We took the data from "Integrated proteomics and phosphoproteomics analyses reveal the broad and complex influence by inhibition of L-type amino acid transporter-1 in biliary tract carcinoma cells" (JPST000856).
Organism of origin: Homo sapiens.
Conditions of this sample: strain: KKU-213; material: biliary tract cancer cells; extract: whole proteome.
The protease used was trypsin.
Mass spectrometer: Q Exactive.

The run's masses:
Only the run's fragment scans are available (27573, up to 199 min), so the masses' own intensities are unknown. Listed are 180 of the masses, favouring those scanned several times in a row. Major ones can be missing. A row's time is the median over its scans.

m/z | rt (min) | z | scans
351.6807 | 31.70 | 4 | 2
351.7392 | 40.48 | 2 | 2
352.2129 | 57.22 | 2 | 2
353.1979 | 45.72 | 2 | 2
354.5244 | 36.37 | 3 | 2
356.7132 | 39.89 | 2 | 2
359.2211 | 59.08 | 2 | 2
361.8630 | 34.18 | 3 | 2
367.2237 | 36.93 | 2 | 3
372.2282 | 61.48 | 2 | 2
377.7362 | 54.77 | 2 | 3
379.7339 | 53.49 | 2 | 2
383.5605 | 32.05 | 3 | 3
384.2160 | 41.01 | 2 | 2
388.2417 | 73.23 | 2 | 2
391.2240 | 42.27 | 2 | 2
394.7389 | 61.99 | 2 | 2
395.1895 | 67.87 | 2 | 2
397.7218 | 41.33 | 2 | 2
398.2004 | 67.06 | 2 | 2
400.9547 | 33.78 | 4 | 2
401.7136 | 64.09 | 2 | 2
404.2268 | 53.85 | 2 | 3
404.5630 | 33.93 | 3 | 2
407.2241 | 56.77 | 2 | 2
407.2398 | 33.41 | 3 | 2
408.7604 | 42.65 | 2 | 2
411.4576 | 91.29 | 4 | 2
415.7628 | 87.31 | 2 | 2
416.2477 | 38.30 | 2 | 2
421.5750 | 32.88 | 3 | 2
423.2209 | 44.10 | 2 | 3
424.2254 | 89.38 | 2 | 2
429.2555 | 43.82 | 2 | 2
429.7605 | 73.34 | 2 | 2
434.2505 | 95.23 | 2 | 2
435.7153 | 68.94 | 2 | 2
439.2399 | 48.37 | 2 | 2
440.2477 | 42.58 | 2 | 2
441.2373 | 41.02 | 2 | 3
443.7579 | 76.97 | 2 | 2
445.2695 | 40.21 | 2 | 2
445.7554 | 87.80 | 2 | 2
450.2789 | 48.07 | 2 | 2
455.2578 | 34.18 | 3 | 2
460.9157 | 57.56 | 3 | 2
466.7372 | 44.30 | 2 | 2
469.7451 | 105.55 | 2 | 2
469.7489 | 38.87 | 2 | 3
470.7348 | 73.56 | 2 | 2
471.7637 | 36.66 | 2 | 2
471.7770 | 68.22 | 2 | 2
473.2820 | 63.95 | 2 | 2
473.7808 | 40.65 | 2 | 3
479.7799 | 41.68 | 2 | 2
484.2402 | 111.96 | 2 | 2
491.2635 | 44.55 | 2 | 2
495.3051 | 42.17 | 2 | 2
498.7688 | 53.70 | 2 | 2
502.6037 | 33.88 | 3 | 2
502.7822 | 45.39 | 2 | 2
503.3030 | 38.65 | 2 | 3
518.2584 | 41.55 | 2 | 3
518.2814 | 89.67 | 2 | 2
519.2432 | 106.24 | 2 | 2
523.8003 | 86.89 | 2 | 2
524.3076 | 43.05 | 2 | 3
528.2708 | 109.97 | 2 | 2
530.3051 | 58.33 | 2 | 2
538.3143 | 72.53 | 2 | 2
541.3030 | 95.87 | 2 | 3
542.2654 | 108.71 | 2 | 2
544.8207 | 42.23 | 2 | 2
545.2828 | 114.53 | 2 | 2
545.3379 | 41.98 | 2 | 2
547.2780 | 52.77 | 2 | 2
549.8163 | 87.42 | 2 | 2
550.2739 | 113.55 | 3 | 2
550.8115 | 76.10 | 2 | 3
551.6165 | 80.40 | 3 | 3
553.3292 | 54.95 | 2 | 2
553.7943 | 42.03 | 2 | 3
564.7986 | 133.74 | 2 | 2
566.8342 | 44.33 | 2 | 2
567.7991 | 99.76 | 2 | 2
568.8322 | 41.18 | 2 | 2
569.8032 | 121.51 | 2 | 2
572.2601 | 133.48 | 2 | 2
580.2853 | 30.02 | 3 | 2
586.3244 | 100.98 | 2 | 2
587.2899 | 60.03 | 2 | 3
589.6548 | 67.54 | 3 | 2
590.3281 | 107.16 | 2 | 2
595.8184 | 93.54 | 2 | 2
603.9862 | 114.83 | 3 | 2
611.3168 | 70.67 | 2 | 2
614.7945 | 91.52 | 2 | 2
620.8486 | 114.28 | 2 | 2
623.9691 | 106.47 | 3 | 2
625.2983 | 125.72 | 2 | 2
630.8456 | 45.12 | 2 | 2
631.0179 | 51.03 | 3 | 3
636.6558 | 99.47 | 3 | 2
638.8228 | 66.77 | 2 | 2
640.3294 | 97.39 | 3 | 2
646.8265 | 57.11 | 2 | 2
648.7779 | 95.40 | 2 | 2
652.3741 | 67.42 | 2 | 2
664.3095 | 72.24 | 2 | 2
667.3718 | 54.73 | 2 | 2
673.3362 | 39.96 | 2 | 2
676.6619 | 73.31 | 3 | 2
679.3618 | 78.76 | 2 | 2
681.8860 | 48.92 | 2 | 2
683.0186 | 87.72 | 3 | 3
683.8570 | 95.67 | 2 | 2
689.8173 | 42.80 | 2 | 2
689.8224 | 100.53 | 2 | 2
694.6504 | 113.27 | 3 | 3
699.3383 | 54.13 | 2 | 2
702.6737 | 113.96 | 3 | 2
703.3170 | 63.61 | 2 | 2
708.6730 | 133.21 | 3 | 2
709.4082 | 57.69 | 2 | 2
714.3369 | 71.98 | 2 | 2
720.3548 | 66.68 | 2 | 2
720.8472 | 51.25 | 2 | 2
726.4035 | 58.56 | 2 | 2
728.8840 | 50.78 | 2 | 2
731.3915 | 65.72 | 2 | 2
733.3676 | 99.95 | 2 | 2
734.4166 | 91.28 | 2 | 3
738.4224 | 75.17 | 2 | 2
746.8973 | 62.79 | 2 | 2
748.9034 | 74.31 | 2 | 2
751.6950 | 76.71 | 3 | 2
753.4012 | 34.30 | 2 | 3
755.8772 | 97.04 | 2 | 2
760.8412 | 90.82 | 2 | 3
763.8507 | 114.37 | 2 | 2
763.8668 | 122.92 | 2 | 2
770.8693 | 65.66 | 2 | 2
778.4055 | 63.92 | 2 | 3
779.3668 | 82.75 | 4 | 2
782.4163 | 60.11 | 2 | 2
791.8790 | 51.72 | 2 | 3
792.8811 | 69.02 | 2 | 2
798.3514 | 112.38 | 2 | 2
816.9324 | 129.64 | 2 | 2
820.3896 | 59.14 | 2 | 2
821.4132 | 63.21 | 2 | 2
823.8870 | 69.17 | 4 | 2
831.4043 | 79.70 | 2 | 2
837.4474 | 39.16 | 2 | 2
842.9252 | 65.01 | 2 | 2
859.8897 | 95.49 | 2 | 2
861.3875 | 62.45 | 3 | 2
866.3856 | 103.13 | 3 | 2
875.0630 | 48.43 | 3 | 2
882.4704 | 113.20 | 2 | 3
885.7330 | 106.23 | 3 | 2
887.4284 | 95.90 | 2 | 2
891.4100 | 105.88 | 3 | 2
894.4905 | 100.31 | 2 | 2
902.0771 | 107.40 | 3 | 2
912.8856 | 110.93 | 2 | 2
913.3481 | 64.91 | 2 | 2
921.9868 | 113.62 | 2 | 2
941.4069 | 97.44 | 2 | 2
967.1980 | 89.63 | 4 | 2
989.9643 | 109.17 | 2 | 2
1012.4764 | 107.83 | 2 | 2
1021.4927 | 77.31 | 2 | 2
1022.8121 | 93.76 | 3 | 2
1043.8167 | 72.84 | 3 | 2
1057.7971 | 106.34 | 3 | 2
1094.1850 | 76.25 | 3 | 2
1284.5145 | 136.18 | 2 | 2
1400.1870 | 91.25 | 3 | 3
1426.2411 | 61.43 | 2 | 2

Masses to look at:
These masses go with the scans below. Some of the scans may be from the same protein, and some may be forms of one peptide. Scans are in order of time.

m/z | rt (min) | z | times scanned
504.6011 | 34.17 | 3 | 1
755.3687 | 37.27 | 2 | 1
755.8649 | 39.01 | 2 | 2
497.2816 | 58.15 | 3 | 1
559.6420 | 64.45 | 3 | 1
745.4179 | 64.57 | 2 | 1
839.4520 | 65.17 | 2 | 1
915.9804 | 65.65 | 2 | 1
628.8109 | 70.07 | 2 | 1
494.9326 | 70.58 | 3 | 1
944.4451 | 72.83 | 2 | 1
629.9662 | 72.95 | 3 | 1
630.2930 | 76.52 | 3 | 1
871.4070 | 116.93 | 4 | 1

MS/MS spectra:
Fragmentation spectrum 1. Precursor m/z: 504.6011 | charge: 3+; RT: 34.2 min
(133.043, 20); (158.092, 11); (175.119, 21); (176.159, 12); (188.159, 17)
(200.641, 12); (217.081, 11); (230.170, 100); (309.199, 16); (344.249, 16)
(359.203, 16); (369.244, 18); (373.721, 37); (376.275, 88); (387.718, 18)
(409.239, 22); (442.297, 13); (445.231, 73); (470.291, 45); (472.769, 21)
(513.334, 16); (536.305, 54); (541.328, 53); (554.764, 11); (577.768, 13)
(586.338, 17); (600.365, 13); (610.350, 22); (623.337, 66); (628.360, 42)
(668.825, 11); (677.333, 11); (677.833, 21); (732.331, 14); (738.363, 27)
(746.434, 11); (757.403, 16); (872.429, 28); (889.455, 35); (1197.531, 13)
Potential peptides: {"(tmt)-RTASEDSC(cam)K(tmt)": "99%"}
Interpreted peaks: 376.275 y1, 536.305 y2, 623.337 y3, 738.363 y4, 387.718 b5 2+, 889.455 b6, 445.231 b6 2+, 554.764 y8-H2O 2+, 470.291 b2-NH3, 541.328 b3-NH3, 628.360 b4-NH3, 757.403 b5-NH3, 872.429 b6-NH3, 217.081 int SE, 133.043 C(cam) immonium, 230.170 cleaved tag

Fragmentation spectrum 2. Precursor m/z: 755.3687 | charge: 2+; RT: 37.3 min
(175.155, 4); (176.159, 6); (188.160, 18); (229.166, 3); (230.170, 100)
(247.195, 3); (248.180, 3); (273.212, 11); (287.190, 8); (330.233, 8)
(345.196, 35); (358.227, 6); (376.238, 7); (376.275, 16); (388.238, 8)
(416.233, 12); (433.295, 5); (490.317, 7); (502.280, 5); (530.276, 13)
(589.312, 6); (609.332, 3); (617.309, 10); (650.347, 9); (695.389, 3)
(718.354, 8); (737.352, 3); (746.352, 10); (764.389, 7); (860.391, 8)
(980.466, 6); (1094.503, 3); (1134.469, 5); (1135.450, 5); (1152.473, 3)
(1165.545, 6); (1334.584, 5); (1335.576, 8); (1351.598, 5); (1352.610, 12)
Potential peptides: {"(tmt)-DANSENC(cam)NK(tmt)": "99%"}
Interpreted peaks: 376.275 y1, 490.317 y2, 650.347 y3, 764.389 y4, 980.466 y6, 1094.503 y7, 1165.545 y8, 345.196 b1, 416.233 b2, 530.276 b3, 617.309 b4, 746.352 b5, 860.391 b6, 1134.469 b8, 388.238 a2, 502.280 a3, 589.312 a4, 718.354 a5, 230.170 cleaved tag

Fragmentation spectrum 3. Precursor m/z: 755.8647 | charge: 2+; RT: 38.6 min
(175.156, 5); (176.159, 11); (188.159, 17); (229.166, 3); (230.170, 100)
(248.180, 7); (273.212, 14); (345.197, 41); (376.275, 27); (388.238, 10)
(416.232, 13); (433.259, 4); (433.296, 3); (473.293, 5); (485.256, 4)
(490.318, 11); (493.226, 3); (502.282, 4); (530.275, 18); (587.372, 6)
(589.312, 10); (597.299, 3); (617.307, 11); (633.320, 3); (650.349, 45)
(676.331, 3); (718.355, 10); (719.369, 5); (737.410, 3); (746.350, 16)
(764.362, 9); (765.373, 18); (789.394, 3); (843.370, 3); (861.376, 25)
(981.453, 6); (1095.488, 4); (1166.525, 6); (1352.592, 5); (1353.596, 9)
Compared with scan 2, this peptide measures about 0.99 Da heavier. Recurring here: scan 2's b1, b2, b3, b4, b5, y1, y2 and y3. Shifted by that mass: scan 2's b6 to 861.376, y4 to 765.373, y6 to 981.453, y7 to 1095.488, y8 to 1166.525.
Potential peptides: {"(tmt)-DANSEN(deam)C(cam)NK(tmt)": "99%"}
Interpreted peaks: 376.275 y1, 490.318 y2, 650.349 y3, 765.373 y4, 981.453 y6, 1095.488 y7, 1166.525 y8, 345.197 b1, 416.232 b2, 530.275 b3, 617.307 b4, 746.350 b5, 861.376 b6, 473.293 y2-NH3, 633.320 y3-NH3, 843.370 b6-H2O, 388.238 a2, 502.282 a3, 589.312 a4, 718.355 a5, 230.170 cleaved tag

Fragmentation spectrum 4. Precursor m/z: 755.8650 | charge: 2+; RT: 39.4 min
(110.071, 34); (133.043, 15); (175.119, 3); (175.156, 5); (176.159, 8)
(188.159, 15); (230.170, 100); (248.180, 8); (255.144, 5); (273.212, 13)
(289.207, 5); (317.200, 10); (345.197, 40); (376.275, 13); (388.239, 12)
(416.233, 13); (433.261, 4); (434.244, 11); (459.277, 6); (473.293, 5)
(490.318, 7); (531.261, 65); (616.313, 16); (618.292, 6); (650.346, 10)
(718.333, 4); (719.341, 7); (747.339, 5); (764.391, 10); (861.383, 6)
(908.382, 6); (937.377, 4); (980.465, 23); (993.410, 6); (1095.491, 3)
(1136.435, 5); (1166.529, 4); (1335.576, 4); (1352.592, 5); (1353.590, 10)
The same precursor as scan 3. A modification may sit on another residue here, which would move the fragments between the two sites. Shared peaks include scan 3's b1, b2, b6, y1, y2, y3, y7 and y8.
Potential peptides: {"(tmt)-DAN(deam)SENC(cam)NK(tmt)": "99%"}
Interpreted peaks: 376.275 y1, 490.318 y2, 650.346 y3, 764.391 y4, 980.465 y6, 1095.491 y7, 1166.529 y8, 345.197 b1, 416.233 b2, 531.261 b3, 618.292 b4, 747.339 b5, 861.383 b6, 473.293 y2-NH3, 317.200 a1, 388.239 a2, 719.341 a5, 133.043 C(cam) immonium, 230.170 cleaved tag

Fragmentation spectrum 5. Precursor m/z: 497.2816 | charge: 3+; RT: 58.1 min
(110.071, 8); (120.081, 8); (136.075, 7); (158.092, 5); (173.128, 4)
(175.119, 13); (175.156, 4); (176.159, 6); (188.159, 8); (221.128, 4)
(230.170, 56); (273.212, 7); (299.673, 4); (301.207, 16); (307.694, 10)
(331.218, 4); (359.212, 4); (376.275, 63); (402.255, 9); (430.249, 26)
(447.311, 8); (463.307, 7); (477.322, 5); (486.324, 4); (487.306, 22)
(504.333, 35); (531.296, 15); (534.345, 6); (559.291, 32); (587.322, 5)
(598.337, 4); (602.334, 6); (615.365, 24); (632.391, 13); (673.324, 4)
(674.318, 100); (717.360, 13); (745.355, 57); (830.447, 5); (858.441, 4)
Potential peptides: {"(tmt)-AEEN(deam)ALQQK(tmt)": "99%"}
Interpreted peaks: 376.275 y1, 504.333 y2, 632.391 y3, 301.207 b1, 430.249 b2, 559.291 b3, 674.318 b4, 745.355 b5, 858.441 b6, 486.324 y2-H2O, 487.306 y2-NH3, 615.365 y3-NH3, 273.212 a1, 402.255 a2, 531.296 a3, 717.360 a5, 830.447 a6, 230.170 cleaved tag

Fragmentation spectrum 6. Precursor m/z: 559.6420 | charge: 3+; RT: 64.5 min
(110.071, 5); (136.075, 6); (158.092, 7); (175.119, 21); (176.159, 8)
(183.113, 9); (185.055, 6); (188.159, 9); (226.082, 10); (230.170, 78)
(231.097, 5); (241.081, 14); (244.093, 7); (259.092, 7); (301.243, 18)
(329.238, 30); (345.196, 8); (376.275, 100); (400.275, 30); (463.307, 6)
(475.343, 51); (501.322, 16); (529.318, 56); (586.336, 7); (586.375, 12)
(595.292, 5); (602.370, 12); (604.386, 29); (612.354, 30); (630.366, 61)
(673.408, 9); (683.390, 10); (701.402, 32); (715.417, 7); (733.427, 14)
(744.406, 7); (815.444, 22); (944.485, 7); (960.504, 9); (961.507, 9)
Potential peptides: {"(tmt)-VAETANEEEVK(tmt)": "99%"}
Interpreted peaks: 376.275 y1, 475.343 y2, 604.386 y3, 733.427 y4, 329.238 b1, 400.275 b2, 529.318 b3, 630.366 b4, 701.402 b5, 815.444 b6, 944.485 b7, 586.375 y3-H2O, 715.417 y4-H2O, 612.354 b4-H2O, 683.390 b5-H2O, 301.243 a1, 501.322 a3, 602.370 a4, 673.408 a5, 226.082 int NE-H2O, 231.097 int ET, 241.081 int EE-H2O, 244.093 int NE, 259.092 int EE, 230.170 cleaved tag

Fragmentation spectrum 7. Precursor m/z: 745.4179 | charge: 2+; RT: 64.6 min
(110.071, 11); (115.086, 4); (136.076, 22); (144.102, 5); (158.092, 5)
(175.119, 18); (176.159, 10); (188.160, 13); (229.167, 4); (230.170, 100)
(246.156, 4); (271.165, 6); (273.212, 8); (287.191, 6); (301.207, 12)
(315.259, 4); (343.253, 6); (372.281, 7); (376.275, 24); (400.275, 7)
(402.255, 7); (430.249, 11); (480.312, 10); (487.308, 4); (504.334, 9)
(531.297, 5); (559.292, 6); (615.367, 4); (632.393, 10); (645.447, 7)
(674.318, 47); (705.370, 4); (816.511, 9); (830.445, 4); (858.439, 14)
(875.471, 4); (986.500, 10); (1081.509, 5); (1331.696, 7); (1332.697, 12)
Same neutral mass as scan 5, at another charge, but 6 min later. Shared peaks include that scan's b1, b2, b3, b4, b6, y1, y2 and y3.
Potential peptides: {"(tmt)-AEEN(deam)ALQQK(tmt)": "99%"}
Interpreted peaks: 376.275 y1, 504.334 y2, 632.393 y3, 816.511 y5, 301.207 b1, 430.249 b2, 559.292 b3, 674.318 b4, 858.439 b6, 986.500 b7, 487.308 y2-NH3, 615.367 y3-NH3, 273.212 a1, 402.255 a2, 531.297 a3, 830.445 a6, 230.170 cleaved tag

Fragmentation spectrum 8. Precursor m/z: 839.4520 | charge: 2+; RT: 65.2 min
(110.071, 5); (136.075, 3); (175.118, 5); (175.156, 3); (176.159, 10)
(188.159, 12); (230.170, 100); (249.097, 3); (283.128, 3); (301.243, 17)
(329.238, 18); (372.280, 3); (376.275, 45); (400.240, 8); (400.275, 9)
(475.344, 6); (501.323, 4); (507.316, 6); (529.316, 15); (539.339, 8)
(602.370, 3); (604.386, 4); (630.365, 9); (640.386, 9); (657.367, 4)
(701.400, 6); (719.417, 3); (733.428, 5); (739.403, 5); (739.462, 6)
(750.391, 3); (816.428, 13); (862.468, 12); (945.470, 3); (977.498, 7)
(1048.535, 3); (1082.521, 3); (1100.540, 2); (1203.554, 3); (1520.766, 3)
Against scan 6, the neutral mass is about 0.99 Da heavier. The peaks in common include scan 6's b2, b3, b4, b5, y1, y2, y3 and y4. Shifted by that mass: scan 6's b6 to 816.428, b7 to 945.470.
Potential peptides: {"(tmt)-VAETAN(deam)EEEVK(tmt)": "99%"}
Interpreted peaks: 376.275 y1, 475.344 y2, 604.386 y3, 733.428 y4, 862.468 y5, 977.498 y6, 1048.535 y7, 329.238 b1, 400.275 b2, 529.316 b3, 630.365 b4, 701.400 b5, 816.428 b6, 945.470 b7, 1203.554 b9, 301.243 a1, 372.280 a2, 501.323 a3, 602.370 a4, 230.170 cleaved tag

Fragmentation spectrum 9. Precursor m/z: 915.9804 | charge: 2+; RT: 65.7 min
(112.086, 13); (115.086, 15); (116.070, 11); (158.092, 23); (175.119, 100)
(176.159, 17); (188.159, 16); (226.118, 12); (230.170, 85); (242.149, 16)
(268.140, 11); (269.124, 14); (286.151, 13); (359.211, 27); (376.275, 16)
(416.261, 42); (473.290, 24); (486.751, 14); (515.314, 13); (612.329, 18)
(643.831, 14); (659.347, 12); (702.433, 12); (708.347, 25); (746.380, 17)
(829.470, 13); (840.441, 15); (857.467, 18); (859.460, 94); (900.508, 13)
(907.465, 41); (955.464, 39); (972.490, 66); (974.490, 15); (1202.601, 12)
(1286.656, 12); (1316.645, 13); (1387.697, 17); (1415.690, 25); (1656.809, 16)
Potential peptides: {"(tmt)-ERNVEDLSGGELQR": "99%"}
Interpreted peaks: 175.119 y1, 416.261 y3, 659.347 y6, 746.380 y7, 859.460 y8, 974.490 y9, 1202.601 y11, 1316.645 y12, 359.211 b1, 515.314 b2, 857.467 b5, 972.490 b6, 1286.656 b10, 643.831 b10 2+, 1415.690 b11, 708.347 b11 2+, 158.092 y1-NH3, 286.151 y2-NH3, 612.329 b3-NH3, 840.441 b5-NH3, 955.464 b6-NH3, 829.470 a5, 1387.697 a11, 907.465 precursor-NH3 2+, 242.149 int LQ, 112.086 R-NH3 immonium, 230.170 cleaved tag

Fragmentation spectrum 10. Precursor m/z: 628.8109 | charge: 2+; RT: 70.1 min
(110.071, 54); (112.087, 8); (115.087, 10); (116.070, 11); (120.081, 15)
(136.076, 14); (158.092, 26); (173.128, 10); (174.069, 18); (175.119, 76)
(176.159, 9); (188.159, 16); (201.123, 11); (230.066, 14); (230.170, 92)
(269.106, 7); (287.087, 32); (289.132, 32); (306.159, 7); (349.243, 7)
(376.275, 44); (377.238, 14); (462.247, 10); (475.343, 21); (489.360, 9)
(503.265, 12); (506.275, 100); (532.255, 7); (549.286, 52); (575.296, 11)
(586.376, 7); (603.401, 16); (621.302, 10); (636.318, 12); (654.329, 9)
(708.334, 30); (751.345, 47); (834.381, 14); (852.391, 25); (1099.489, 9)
Potential peptides: {"(tmt)-FGDSN(deam)TVMR": "99%"}
Interpreted peaks: 175.119 y1, 306.159 y2, 506.275 y4, 621.302 y5, 708.334 y6, 377.238 b1, 549.286 b3, 636.318 b4, 751.345 b5, 852.391 b6, 158.092 y1-NH3, 289.132 y2-NH3, 834.381 b6-H2O, 349.243 a1, 173.128 int TV-CO, 201.123 int TV, 112.087 R-NH3 immonium, 120.081 F immonium, 230.170 cleaved tag

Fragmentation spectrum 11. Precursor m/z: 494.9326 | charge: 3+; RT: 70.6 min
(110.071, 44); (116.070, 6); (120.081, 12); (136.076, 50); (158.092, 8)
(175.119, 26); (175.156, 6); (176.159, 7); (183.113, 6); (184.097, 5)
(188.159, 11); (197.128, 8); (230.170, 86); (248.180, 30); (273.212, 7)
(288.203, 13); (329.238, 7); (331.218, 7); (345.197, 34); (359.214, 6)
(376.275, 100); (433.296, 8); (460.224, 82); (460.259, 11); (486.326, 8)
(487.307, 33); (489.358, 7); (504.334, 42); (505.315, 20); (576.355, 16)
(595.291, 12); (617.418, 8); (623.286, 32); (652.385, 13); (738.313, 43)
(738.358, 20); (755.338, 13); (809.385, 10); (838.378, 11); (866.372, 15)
Potential peptides: {"(tmt)-N(deam)DYDQLQK(tmt)": "99%"}
Interpreted peaks: 376.275 y1, 504.334 y2, 617.418 y3, 345.197 b1, 460.224 b2, 623.286 b3, 738.313 b4, 866.372 b5, 486.326 y2-H2O, 487.307 y2-NH3, 595.291 a3, 838.378 a5, 136.076 Y immonium, 230.170 cleaved tag

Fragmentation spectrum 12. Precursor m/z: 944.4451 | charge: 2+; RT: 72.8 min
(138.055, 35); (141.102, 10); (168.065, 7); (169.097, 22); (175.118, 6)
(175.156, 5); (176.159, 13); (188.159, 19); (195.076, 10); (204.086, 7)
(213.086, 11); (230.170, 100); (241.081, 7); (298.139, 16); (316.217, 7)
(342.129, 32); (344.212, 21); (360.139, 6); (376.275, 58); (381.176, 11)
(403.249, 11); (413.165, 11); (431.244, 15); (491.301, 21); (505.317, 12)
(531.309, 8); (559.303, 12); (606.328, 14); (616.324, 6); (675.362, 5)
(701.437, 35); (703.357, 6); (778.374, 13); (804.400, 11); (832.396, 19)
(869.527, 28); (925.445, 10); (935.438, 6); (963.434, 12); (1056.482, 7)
Potential peptides: {"(tmt)-NSQGSEMFGDDDK(tmt)": "99%"}
Interpreted peaks: 376.275 y1, 491.301 y2, 606.328 y3, 778.374 y5, 925.445 y6, 1056.482 y7, 344.212 b1, 431.244 b2, 559.303 b3, 616.324 b4, 703.357 b5, 832.396 b6, 963.434 b7, 316.217 a1, 403.249 a2, 531.309 a3, 675.362 a5, 804.400 a6, 935.438 precursor-H2O 2+, 230.170 cleaved tag

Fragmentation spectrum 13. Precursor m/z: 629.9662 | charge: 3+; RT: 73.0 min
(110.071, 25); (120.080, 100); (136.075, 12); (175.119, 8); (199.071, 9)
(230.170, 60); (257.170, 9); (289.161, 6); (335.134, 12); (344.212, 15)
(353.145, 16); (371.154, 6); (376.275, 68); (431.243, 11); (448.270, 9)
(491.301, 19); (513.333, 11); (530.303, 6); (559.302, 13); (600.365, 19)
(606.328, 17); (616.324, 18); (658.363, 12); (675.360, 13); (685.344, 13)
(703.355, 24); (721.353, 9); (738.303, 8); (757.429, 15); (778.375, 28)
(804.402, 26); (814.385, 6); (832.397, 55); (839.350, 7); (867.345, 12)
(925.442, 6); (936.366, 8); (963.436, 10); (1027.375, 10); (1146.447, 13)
Same neutral mass as scan 12, in a different charge state and at about the same time. Recurring here: scan 12's b5, b6, b7, y1, y2, y3, y5 and y6.
Potential peptides: {"(tmt)-NSQGSEMFGDDDK(tmt)": "99%"}
Interpreted peaks: 376.275 y1, 491.301 y2, 606.328 y3, 721.353 y4, 778.375 y5, 925.442 y6, 344.212 b1, 431.243 b2, 559.302 b3, 616.324 b4, 703.355 b5, 832.397 b6, 963.436 b7, 685.344 b5-H2O, 814.385 b6-H2O, 675.360 a5, 804.402 a6, 120.080 F immonium, 230.170 cleaved tag

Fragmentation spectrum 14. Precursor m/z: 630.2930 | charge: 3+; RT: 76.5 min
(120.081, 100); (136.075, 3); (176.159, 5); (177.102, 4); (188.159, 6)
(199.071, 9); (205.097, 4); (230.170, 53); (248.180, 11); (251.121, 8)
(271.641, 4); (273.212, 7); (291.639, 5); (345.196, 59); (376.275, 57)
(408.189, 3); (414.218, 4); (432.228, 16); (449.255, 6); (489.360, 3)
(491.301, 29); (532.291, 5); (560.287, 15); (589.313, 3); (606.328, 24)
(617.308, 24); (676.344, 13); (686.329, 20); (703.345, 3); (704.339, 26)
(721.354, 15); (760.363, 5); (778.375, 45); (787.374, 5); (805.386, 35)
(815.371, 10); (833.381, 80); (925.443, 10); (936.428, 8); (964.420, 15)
Compared with scan 13, this peptide measures about 0.98 Da heavier. Recurring here: scan 13's y1, y2, y3, y4, y5 and y6. Moved by the same mass: scan 13's b1 to 345.196, b2 to 432.228, b3 to 560.287, b4 to 617.308, b5 to 704.339.
Potential peptides: {"(tmt)-N(deam)SQGSEMFGDDDK(tmt)": "99%"}
Interpreted peaks: 376.275 y1, 491.301 y2, 606.328 y3, 721.354 y4, 778.375 y5, 925.443 y6, 345.196 b1, 432.228 b2, 560.287 b3, 617.308 b4, 704.339 b5, 833.381 b6, 964.420 b7, 703.345 y4-H2O, 760.363 y5-H2O, 414.218 b2-H2O, 686.329 b5-H2O, 815.371 b6-H2O, 532.291 a3, 589.313 a4, 676.344 a5, 805.386 a6, 936.428 a7, 177.102 int FG-CO, 205.097 int FG, 120.081 F immonium, 230.170 cleaved tag

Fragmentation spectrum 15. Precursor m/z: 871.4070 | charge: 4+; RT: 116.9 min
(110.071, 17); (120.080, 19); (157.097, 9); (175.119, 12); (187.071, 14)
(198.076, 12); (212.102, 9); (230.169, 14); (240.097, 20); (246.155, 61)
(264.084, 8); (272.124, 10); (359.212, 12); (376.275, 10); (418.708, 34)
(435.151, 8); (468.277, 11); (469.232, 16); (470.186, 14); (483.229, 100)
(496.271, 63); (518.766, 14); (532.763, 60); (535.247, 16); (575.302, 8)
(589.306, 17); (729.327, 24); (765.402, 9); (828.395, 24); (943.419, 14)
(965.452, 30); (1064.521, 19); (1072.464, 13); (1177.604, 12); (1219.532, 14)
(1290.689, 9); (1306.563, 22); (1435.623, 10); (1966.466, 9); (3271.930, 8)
Potential peptides: {"(tmt)-EHPGGEEVLLEQAGVDASESFEDVGHSSDAR": "99%"}
Interpreted peaks: 175.119 y1, 246.155 y2, 535.247 y5, 729.327 y7, 828.395 y8, 943.419 y9, 1072.464 y10, 1219.532 y11, 1306.563 y12, 359.212 b1, 496.271 b2, 418.708 b6 2+, 965.452 b7, 483.229 b7 2+, 1064.521 b8, 532.763 b8 2+, 1177.604 b9, 589.306 b9 2+, 1290.689 b10, 468.277 a2, 157.097 int GV, 187.071 int GE, 212.102 int PGG, 272.124 int GVD, 470.186 int PGGEE, 110.071 H immonium, 120.080 F immonium, 230.169 cleaved tag

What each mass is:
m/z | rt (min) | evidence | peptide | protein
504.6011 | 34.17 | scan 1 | (tmt)-RTASEDSC(cam)K(tmt) | DSP
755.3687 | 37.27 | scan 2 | (tmt)-DANSENC(cam)NK(tmt) | DSP
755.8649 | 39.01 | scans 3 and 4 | (tmt)-DANSEN(deam)C(cam)NK(tmt) | DSP
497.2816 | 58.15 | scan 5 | (tmt)-AEEN(deam)ALQQK(tmt) | DSP
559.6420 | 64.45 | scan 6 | (tmt)-VAETANEEEVK(tmt) | ABCE1
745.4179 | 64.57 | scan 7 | (tmt)-AEEN(deam)ALQQK(tmt) | DSP
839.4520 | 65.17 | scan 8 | (tmt)-VAETAN(deam)EEEVK(tmt) | ABCE1
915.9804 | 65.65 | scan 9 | (tmt)-ERNVEDLSGGELQR | ABCE1
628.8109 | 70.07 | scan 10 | (tmt)-FGDSN(deam)TVMR | DSP
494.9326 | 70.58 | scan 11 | (tmt)-N(deam)DYDQLQK(tmt) | DSP
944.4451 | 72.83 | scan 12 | (tmt)-NSQGSEMFGDDDK(tmt) | DSP
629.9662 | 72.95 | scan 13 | (tmt)-NSQGSEMFGDDDK(tmt) | DSP
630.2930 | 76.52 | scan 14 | (tmt)-N(deam)SQGSEMFGDDDK(tmt) | DSP
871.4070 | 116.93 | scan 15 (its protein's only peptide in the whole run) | (tmt)-EHPGGEEVLLEQAGVDASESFEDVGHSSDAR | CYB5B (rests on one peptide)

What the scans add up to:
- Scans 1, 2, 3, 4, 5, 7, 10, 11, 12, 13 and 14: 6 peptides of Desmoplakin (DSP, P15924). These scans cover residues 593-605, 917-925, 1046-1054, 1137-1144, 1270-1278 and 1582-1590 of its 2871 residues.
- Scans 6, 8 and 9: 2 peptides of ATP-binding cassette sub-family E member 1 (ABCE1, P61221). These scans cover residues 211-224 and 333-343 of its 599 residues.